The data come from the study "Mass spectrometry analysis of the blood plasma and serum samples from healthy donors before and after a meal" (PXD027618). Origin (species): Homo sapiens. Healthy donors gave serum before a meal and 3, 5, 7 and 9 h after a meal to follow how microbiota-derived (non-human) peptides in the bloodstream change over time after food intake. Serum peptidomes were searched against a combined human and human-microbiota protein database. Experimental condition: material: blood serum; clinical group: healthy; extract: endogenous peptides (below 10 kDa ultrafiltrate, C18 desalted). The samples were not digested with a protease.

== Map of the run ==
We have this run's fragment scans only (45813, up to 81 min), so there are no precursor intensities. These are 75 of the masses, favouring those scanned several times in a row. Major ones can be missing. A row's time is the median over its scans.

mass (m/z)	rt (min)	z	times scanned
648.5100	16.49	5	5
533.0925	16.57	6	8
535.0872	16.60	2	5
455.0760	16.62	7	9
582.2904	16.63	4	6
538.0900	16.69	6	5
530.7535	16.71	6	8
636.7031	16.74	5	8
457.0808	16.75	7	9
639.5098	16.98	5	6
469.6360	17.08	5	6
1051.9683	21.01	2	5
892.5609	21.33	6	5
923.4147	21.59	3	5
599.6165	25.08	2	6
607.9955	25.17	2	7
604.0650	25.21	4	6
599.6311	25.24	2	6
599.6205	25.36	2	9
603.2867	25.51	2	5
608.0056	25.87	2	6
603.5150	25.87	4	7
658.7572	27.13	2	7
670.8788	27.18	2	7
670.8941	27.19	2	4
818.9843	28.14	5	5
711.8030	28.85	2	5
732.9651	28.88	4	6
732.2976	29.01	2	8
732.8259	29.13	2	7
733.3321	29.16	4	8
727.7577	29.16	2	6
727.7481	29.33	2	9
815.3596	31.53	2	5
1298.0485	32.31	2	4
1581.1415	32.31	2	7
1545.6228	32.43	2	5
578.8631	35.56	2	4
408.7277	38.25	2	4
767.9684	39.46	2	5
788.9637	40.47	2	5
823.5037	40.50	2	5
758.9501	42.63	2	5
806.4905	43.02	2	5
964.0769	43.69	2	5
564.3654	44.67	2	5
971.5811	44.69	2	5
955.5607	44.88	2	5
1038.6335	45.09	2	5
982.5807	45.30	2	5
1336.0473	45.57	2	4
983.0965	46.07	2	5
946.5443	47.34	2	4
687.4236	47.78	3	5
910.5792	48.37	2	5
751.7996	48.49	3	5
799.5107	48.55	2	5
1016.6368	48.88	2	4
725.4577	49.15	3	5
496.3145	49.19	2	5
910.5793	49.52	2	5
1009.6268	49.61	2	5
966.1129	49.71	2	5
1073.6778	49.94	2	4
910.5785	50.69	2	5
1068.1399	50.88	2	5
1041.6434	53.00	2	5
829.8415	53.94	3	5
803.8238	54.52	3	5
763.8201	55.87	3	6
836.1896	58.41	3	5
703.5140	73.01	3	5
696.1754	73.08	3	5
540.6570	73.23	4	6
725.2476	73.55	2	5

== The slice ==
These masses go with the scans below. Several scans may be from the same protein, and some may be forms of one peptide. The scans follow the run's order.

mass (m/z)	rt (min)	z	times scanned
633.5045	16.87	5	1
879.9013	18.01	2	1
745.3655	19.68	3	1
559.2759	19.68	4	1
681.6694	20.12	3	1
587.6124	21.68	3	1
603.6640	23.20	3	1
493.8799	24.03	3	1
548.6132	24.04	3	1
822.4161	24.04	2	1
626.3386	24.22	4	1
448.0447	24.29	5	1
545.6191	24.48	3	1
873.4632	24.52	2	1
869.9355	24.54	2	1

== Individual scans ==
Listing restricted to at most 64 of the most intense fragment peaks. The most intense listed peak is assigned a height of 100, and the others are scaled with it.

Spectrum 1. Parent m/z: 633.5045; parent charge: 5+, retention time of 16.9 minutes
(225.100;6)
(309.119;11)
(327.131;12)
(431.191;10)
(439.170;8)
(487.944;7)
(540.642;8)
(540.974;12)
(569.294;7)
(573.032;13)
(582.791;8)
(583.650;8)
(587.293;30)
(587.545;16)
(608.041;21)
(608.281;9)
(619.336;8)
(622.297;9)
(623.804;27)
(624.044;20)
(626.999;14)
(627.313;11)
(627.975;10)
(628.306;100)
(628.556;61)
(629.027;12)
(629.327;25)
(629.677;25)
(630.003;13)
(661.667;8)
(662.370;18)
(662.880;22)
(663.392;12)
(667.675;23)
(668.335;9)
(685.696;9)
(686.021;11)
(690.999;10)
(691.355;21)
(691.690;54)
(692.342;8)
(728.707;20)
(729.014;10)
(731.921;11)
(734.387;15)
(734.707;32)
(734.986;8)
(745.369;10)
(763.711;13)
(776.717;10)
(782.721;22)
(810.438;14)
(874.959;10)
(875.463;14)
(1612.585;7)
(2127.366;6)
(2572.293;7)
Call: unknown

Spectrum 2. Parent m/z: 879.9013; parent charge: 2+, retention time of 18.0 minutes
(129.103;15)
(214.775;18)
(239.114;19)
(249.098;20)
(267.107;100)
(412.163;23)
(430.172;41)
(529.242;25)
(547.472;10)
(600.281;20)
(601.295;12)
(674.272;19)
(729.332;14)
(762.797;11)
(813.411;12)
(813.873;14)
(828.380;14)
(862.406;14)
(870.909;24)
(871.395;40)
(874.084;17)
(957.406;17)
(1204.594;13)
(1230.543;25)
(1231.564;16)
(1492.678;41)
Call: HEYVAEVEKHSSQTD [99%]
From: Hematopoietic lineage cell-specific protein (HCLS1, P14317)
Labelled peaks: a2 (239.11), b2-H2O (249.10), b2 (267.11), b3-H2O (412.16), b3 (430.17), b4 (529.24), b5 (600.28), b5 M+1 (601.30), y6 (674.27), b6 (729.33), b14^2+ (813.41), b7 (828.38), prec-H2O^2+ (870.91), prec-NH3^2+ (871.40), b8 (957.41), b10-H2O (1204.59), y11 (1230.54), y11 M+1 (1231.56), y13 (1492.68)

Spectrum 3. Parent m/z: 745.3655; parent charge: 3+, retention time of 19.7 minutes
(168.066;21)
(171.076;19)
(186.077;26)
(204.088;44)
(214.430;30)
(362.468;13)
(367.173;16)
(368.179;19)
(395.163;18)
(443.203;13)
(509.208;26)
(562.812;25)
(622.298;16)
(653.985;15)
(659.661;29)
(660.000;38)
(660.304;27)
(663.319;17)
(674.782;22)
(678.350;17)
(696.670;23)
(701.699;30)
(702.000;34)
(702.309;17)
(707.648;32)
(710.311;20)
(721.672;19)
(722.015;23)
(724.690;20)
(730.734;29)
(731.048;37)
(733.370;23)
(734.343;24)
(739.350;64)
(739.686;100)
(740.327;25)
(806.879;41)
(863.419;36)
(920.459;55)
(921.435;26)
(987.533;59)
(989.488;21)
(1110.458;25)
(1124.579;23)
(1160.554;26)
Call: AGEHNIEETEHTEQKRNVI [90%]
From: Coagulation factor IX (F9, P00740)
Labelled peaks: b7-H2O^2+ (367.17), b4 (395.16), b5 (509.21), y9^2+ (562.81), b6 (622.30), y16^3+ (659.66), y16^3+ M+1 (660.00), b12^2+ (674.78), y18^3+ (721.67), y18^3+ M+1 (722.02), y12-H2O^2+ (733.37), prec-H2O^3+ (739.35), prec-NH3^3+ (739.69), y13^2+ (806.88), y14^2+ (863.42), y15^2+ (920.46), y8 (987.53), b10 (1110.46), y9 (1124.58)

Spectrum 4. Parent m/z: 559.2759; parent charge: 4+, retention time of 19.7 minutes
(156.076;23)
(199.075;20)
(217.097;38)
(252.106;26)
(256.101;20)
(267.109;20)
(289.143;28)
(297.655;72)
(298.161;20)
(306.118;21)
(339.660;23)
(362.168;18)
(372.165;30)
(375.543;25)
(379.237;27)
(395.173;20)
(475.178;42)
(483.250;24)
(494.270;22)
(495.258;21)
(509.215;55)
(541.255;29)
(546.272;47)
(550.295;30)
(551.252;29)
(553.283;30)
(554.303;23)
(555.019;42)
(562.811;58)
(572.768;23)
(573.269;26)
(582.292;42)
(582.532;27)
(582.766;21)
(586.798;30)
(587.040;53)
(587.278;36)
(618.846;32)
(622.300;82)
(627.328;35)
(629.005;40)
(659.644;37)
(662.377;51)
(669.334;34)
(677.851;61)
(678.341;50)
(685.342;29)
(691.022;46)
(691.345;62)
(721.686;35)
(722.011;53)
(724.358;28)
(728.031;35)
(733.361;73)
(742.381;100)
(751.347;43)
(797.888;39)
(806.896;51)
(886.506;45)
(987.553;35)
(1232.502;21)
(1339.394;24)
The same neutral mass as scan 3, at another charge and at about the same time. The peaks in common include scan 3's b4, b5, b6, y8, y9^2+, y13^2+ and y18^3+.
Call: AGEHNIEETEHTEQKRNVI [99%]
From: Coagulation factor IX (F9, P00740)
Labelled peaks: HN internal (252.11), EH internal (267.11), y9^3+ (375.54), y6^2+ (379.24), b4 (395.17), y8^2+ (494.27), y12^3+ (495.26), b5 (509.22), y9-NH3^2+ (554.30), prec-NH3^4+ (555.02), y9^2+ (562.81), b6 (622.30), y10^2+ (627.33), y16^3+ (659.64), y11-NH3^2+ (669.33), y11^2+ (677.85), y11^2+ M+1 (678.34), y18^3+ (721.69), y18^3+ M+1 (722.01), y12-H2O^2+ (733.36), y12^2+ (742.38), b7 (751.35), y13-H2O^2+ (797.89), y13^2+ (806.90), y7 (886.51), y8 (987.55)

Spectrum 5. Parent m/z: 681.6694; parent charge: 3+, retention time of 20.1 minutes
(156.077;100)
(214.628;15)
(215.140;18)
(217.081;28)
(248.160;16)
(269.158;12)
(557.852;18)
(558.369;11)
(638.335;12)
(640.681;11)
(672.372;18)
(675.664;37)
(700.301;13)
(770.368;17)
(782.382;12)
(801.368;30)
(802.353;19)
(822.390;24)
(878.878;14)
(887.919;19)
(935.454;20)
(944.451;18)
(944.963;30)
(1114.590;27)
Call: ELANARDESKKTANDMIH [90%]
From: Moesin (MSN, P26038)
Labelled peaks: y1 (156.08), a2 (215.14), ES internal (217.08), y2 (269.16), b6-NH3 (638.34), b12^2+ (672.37), prec-H2O^3+ (675.66), y6 (700.30), b7 (770.37), y7 (801.37), b15^2+ (822.39), b16-H2O^2+ (878.88), b16^2+ (887.92), b17-H2O^2+ (935.45), b17^2+ (944.45), b17^2+ M+1 (944.96), b10 (1114.59)

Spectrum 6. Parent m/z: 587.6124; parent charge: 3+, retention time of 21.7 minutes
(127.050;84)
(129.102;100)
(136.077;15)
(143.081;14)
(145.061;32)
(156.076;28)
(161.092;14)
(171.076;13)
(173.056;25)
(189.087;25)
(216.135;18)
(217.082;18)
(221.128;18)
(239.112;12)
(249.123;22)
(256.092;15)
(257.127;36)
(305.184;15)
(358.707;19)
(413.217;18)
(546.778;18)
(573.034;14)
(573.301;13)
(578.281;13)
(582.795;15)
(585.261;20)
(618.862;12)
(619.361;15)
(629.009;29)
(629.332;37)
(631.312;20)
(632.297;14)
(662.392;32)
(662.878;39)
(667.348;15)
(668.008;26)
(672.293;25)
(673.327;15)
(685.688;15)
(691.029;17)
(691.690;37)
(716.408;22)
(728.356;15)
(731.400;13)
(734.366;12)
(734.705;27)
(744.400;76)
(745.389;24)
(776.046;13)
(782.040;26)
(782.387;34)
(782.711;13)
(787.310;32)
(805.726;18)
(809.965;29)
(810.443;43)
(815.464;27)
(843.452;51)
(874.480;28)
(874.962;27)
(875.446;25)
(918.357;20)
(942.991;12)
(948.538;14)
Call: ASGRTTGIVMDSGDGVTH [99%]
From: Actin, cytoplasmic 2 (ACTG1, P63261) (or a close relative)
Labelled peaks: y1 (156.08), y2-H2O (239.11), y2 (257.13), y4 (413.22), y6 (585.26), b7 (631.31), y7 (672.29), a8 (716.41), b8 (744.40), y8 (787.31), a9 (815.46), b9 (843.45), y9 (918.36)

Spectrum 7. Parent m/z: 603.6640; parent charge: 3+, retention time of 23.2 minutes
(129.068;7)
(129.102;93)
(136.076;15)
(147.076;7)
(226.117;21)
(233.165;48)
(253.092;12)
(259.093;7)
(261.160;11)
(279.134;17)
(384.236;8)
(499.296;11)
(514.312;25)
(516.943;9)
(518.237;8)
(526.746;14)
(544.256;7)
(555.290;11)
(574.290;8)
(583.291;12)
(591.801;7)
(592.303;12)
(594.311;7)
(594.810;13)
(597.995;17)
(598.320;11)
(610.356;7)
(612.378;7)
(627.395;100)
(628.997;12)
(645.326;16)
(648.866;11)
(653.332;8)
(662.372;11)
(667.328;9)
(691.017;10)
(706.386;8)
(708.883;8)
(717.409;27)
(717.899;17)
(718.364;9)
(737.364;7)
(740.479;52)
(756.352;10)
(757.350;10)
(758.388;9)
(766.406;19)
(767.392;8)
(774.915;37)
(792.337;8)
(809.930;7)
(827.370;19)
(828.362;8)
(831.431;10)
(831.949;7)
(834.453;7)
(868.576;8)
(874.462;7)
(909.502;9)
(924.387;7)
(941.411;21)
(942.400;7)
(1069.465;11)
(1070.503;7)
Call: FLDHENANKILNRPK [99%]
From: Coagulation factor IX (F9, P00740)
Labelled peaks: y1-H2O (129.10), a2 (233.17), DH internal (253.09), b2 (261.16), LNR internal (384.24), y4 (514.31), y13^3+ (516.94), b9-NH3^2+ (526.75), b10-NH3^2+ (583.29), b10^2+ (591.80), prec-NH3^3+ (598.00), prec-NH3^3+ M+1 (598.32), y5 (627.40), y11^2+ (648.87), y12-NH3^2+ (708.88), y12^2+ (717.41), y12^2+ M+1 (717.90), y6 (740.48), y13-NH3^2+ (766.41), y13^2+ (774.92), b7 (827.37), b7 M+1 (828.36), b14^2+ (831.95), y7 (868.58), b8-NH3 (924.39), b8 (941.41), b8 M+1 (942.40)

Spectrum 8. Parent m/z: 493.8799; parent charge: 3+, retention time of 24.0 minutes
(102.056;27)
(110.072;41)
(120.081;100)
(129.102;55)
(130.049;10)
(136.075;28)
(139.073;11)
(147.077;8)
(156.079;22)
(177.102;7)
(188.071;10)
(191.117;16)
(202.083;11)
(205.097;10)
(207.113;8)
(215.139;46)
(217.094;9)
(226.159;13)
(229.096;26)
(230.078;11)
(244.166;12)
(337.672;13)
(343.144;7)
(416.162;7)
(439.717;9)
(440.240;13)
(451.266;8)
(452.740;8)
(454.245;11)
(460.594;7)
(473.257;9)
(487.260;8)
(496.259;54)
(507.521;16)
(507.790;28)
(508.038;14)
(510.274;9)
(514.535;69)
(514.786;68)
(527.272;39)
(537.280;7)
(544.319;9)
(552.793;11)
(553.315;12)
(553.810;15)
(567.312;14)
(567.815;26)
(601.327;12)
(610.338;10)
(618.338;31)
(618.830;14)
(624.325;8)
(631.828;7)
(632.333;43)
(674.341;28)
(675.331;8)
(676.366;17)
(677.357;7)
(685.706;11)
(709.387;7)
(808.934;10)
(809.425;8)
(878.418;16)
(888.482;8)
Call: NDNEEGFFSARGH [99%]
From: Fibrinogen beta chain (FGB, P02675)
Labelled peaks: imm E (102.06), imm H (110.07), imm F (120.08), y1 (156.08), a2 (202.08), b2 (230.08), y6^2+ (337.67), y8^2+ (439.72), y4 (440.24), y5 (527.27), y6 (674.34), y8 (878.42)

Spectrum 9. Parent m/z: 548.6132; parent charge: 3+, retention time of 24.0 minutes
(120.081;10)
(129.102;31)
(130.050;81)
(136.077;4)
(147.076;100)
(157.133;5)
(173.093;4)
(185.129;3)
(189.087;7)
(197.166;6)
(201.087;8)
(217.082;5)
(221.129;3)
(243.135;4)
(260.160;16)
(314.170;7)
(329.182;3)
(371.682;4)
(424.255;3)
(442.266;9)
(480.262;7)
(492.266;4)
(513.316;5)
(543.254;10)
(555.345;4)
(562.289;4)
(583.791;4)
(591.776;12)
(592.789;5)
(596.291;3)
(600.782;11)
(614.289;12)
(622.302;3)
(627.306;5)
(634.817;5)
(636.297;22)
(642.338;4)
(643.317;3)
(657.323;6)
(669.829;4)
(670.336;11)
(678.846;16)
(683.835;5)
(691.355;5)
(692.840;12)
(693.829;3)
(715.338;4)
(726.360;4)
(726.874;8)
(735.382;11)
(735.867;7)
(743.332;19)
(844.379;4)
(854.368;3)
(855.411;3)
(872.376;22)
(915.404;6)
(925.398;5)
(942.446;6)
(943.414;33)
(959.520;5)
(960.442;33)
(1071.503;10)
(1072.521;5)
Call: ERQEAEEAKEALLQ [99%]
From: Moesin (MSN, P26038)
Labelled peaks: y1-NH3 (130.05), y1 (147.08), AL-CO internal (157.13), EA-CO internal (173.09), AL internal (185.13), EA internal (201.09), y2-NH3 (243.14), y2 (260.16), EAL internal (314.17), EAK internal (329.18), KEAL internal (442.27), b4 (543.25), b10-H2O^2+ (591.78), b10^2+ (600.78), b5 (614.29), b11^2+ (636.30), b12-H2O^2+ (683.84), b12^2+ (692.84), a6 (715.34), b6 (743.33), a7 (844.38), b7-H2O (854.37), b7 (872.38), b8-H2O (925.40), b8 (943.41), b9 (1071.50), b9 M+1 (1072.52)

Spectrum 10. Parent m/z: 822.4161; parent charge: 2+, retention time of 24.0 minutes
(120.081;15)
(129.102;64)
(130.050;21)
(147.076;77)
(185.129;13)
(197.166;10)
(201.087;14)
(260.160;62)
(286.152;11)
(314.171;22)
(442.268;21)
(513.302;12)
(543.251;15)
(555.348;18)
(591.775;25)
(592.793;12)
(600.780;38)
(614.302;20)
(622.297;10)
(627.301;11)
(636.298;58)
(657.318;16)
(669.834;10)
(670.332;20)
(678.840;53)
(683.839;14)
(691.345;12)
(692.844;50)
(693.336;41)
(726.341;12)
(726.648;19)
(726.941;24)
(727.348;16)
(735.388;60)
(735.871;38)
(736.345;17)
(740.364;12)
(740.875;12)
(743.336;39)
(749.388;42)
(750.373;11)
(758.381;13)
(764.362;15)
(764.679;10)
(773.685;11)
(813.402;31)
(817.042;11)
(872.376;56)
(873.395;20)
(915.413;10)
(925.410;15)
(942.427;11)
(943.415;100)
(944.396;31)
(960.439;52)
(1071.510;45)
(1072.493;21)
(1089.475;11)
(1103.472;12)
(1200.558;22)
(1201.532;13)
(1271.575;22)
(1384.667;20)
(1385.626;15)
Same neutral mass as scan 9, in a different charge state and at about the same time. Recurring here: that scan's b7, b8, b9, b10^2+, b11^2+, b12^2+, y1 and y2.
Call: ERQEAEEAKEALLQ [99%]
From: Moesin (MSN, P26038)
Labelled peaks: y1-NH3 (130.05), y1 (147.08), AL internal (185.13), EA internal (201.09), y2 (260.16), b2 (286.15), EAL internal (314.17), KEAL internal (442.27), b4 (543.25), b10-H2O^2+ (591.78), b10^2+ (600.78), b5 (614.30), b11-H2O^2+ (627.30), b11^2+ (636.30), b12-H2O^2+ (683.84), b12^2+ (692.84), b12^2+ M+1 (693.34), b13-H2O^2+ (740.36), b13-NH3^2+ (740.88), b6 (743.34), b13^2+ (749.39), prec-H2O^2+ (813.40), b7 (872.38), a8 (915.41), b8-H2O (925.41), b8 (943.42), b9 (1071.51), b10 (1200.56), b11 (1271.58), b12 (1384.67)

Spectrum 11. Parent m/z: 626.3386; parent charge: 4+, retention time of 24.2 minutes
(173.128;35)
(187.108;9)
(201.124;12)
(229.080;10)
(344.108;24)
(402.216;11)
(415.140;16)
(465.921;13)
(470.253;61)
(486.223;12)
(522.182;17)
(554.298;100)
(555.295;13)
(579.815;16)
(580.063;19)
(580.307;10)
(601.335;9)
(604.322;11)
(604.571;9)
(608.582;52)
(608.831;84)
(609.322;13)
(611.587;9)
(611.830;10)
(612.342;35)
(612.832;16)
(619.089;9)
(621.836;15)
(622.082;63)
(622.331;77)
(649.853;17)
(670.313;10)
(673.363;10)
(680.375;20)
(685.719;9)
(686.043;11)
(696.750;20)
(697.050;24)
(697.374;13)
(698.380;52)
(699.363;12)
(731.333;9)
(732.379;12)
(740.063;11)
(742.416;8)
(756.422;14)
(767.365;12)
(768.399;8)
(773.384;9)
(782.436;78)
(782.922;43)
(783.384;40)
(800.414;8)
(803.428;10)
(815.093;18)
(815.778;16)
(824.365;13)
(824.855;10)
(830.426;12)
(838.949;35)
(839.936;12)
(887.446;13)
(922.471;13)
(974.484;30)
Call: REEAPSLRPAPPPISGGGYRARPA [90%]
From: Fibrinogen beta chain (FGB, P02675)
Labelled peaks: SL-CO internal (173.13), y2 (187.11), SL internal (201.12), b11^3+ (402.22), y14^3+ (465.92), b8^2+ (470.25), b4 (486.22), b10^2+ (554.30), y12^2+ (601.34), prec-H2O^4+ (621.84), prec-NH3^4+ (622.08), prec-NH3^4+ M+1 (622.33), y13^2+ (649.85), b6 (670.31), b20^3+ (697.05), b20^3+ M+1 (697.37), y14^2+ (698.38), b14^2+ (756.42), y16^2+ (782.44), b7 (783.38), y8-NH3 (830.43), y9-NH3 (887.45), b8-NH3 (922.47), y10-NH3 (974.48)

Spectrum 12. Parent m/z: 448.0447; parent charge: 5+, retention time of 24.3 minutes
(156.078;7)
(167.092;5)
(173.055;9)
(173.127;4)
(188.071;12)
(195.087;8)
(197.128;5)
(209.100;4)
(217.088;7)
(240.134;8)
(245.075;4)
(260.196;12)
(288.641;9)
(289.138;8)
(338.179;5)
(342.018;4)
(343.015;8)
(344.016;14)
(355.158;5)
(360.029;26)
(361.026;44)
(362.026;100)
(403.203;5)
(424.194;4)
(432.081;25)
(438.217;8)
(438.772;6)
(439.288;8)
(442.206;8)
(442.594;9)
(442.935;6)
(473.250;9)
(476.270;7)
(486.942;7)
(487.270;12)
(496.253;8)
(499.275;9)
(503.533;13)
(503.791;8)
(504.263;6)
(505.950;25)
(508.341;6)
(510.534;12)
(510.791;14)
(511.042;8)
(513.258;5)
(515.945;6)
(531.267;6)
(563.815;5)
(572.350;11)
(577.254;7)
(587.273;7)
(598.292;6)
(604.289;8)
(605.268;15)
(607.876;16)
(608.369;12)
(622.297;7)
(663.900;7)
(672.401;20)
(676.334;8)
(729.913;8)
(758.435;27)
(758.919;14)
Call: QKDSYVGDEAQSKRGILTLK [90%]
From: Actin, cytoplasmic 2 (ACTG1, P63261) (or a close relative)
Labelled peaks: b2-NH3 (240.13), y2 (260.20), b3-NH3 (355.16), b4-NH3 (442.21), y13^3+ (486.94), y13^3+ M+1 (487.27), y14^3+ (505.95), y9^2+ (508.34), y10^2+ (572.35), b5-H2O (604.29), b5-NH3 (605.27), y11^2+ (607.88), y11^2+ M+1 (608.37), b5 (622.30), y12-NH3^2+ (663.90), y12^2+ (672.40), y13^2+ (729.91), y14^2+ (758.44)

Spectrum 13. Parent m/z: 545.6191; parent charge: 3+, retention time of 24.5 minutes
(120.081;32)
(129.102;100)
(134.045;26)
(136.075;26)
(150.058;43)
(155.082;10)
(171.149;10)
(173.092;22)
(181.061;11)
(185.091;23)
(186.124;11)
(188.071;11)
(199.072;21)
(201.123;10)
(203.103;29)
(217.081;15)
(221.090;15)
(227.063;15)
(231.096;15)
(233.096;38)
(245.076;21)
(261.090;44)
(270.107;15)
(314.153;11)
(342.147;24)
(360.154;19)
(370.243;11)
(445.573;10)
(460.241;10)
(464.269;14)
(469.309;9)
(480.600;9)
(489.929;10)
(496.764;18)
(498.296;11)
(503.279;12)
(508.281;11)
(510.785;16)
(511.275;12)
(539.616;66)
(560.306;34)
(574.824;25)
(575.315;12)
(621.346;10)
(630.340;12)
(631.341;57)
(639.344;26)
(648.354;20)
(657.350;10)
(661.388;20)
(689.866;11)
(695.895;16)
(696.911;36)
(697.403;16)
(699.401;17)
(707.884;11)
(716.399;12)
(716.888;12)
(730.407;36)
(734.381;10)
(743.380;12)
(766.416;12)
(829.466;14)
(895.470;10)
Call: EDLEKTRAELKTAM [99%]
From: Moesin (MSN, P26038)
Labelled peaks: y1 (150.06), a2 (217.08), y2 (221.09), b2-H2O (227.06), b2 (245.08), y8^2+ (460.24), y9^2+ (510.79), prec-H2O^3+ (539.62), y10^2+ (574.82), y11-H2O^2+ (630.34), y11^2+ (639.34), b11-H2O^2+ (648.35), b11^2+ (657.35), y12^2+ (695.90), b12^2+ (707.88), b13-H2O^2+ (734.38), b13^2+ (743.38)

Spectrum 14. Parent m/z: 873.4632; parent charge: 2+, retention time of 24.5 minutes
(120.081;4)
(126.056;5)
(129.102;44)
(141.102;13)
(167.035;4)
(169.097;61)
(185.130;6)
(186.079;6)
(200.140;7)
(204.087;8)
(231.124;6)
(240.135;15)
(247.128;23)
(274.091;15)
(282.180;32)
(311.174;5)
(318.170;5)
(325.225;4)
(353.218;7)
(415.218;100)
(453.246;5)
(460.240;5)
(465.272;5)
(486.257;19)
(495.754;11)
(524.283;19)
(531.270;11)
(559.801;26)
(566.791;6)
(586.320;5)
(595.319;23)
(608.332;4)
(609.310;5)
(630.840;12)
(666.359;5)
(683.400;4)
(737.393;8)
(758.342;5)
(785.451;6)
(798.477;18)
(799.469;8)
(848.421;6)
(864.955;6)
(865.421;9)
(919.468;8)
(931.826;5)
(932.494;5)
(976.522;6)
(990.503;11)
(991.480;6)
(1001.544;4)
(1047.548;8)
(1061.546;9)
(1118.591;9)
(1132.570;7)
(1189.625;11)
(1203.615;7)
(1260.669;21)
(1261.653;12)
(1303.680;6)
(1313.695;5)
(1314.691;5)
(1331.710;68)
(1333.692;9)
Call: KPPAAQGSPAAAAAAAPALD [99%]
From: Regulator of cell cycle RGCC (RGCC, Q9H4X1)
Labelled peaks: PA-CO internal (141.10), PA internal (169.10), AL internal (185.13), PAA internal (240.14), y2 (247.13), PAL internal (282.18), PAAA internal (311.17), y3 (318.17), APAL internal (353.22), y4 (415.22), b10^2+ (453.25), y5 (486.26), b12^2+ (524.28), b13^2+ (559.80), b14-H2O^2+ (586.32), b14^2+ (595.32), b15^2+ (630.84), b16^2+ (666.36), b8 (737.39), prec-NH3^2+ (864.96), b11 (976.52), b12 (1047.55), b13 (1118.59), b14 (1189.63), b15 (1260.67), b15 M+1 (1261.65), b16-H2O (1313.70), b16-NH3 (1314.69), b16 (1331.71)

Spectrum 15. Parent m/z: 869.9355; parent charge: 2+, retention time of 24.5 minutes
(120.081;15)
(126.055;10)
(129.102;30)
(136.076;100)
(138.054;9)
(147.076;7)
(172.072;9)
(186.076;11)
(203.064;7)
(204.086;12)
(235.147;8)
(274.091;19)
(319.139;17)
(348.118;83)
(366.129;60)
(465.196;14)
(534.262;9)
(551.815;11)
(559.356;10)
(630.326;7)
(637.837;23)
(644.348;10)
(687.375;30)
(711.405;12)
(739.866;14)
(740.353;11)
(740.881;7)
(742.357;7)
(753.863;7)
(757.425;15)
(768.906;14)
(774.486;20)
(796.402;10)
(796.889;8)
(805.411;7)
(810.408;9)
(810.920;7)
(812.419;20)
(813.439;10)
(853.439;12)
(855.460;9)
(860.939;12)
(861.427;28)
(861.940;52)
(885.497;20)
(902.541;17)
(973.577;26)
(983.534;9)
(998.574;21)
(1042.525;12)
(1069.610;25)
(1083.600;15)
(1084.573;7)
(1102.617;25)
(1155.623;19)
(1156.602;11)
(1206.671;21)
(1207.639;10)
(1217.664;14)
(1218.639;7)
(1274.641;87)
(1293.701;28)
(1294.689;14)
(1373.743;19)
Call: DSYVGDEAQSKRGILT [99%]
From: Actin, cytoplasmic 2 (ACTG1, P63261) (or a close relative)
Labelled peaks: imm Y (136.08), b2 (203.06), b3-H2O (348.12), b3 (366.13), b4 (465.20), y10^2+ (551.82), y5 (559.36), y12^2+ (637.84), y13^2+ (687.38), b14^2+ (753.86), y14^2+ (768.91), y7 (774.49), b15^2+ (810.41), b15^2+ M+1 (810.92), y15^2+ (812.42), prec-H2O^2+ (860.94), prec-NH3^2+ (861.43), prec-NH3^2+ M+1 (861.94), y8-NH3 (885.50), y8 (902.54), y9 (973.58), y10 (1102.62), y11 (1217.66), y13 (1373.74)
Probably co-isolated: NGFKSHALQLNNRQI/2 at m/z 870.47, with b2 (172.07), b3 (319.14), b5 (534.26), y5 (644.35), b7 (742.36), y6 (757.43), y8 (998.57), y9 (1069.61), y10 (1206.67), y11 (1293.70)

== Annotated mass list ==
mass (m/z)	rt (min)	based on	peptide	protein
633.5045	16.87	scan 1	unassigned	-
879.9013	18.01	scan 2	HEYVAEVEKHSSQTD	HCLS1
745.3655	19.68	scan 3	AGEHNIEETEHTEQKRNVI	F9
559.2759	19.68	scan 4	AGEHNIEETEHTEQKRNVI	F9
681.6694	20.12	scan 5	ELANARDESKKTANDMIH	MSN
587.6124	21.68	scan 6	ASGRTTGIVMDSGDGVTH	ACTG1 (or a close relative)
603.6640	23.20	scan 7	FLDHENANKILNRPK	F9
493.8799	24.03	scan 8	NDNEEGFFSARGH	FGB
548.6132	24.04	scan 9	ERQEAEEAKEALLQ	MSN
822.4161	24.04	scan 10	ERQEAEEAKEALLQ	MSN
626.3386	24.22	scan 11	REEAPSLRPAPPPISGGGYRARPA	FGB
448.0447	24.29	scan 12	QKDSYVGDEAQSKRGILTLK	ACTG1 (or a close relative)
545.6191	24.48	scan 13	EDLEKTRAELKTAM	MSN
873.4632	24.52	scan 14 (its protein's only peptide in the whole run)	KPPAAQGSPAAAAAAAPALD	RGCC (rests on one peptide)
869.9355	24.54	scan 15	DSYVGDEAQSKRGILT	ACTG1 (or a close relative)

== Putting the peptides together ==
- Scans 3, 4 and 7: 2 peptides of Coagulation factor IX (F9, P00740). These scans cover residues 31-45 and 279-297 of its 461 residues.
- Scans 5, 9, 10 and 13: 3 peptides of Moesin (MSN, P26038). These scans cover residues 392-405, 454-467 and 528-545 of its 577 residues.
- Scans 6, 12 and 15: 3 peptides of Actin, cytoplasmic 2 (ACTG1, P63261). These scans cover residues 49-68 and 144-161 of its 375 residues. Each could also come from a close relative.
- Scans 8 and 11: 2 peptides of Fibrinogen beta chain (FGB, P02675). These scans cover residues 34-46 and 53-76 of its 491 residues.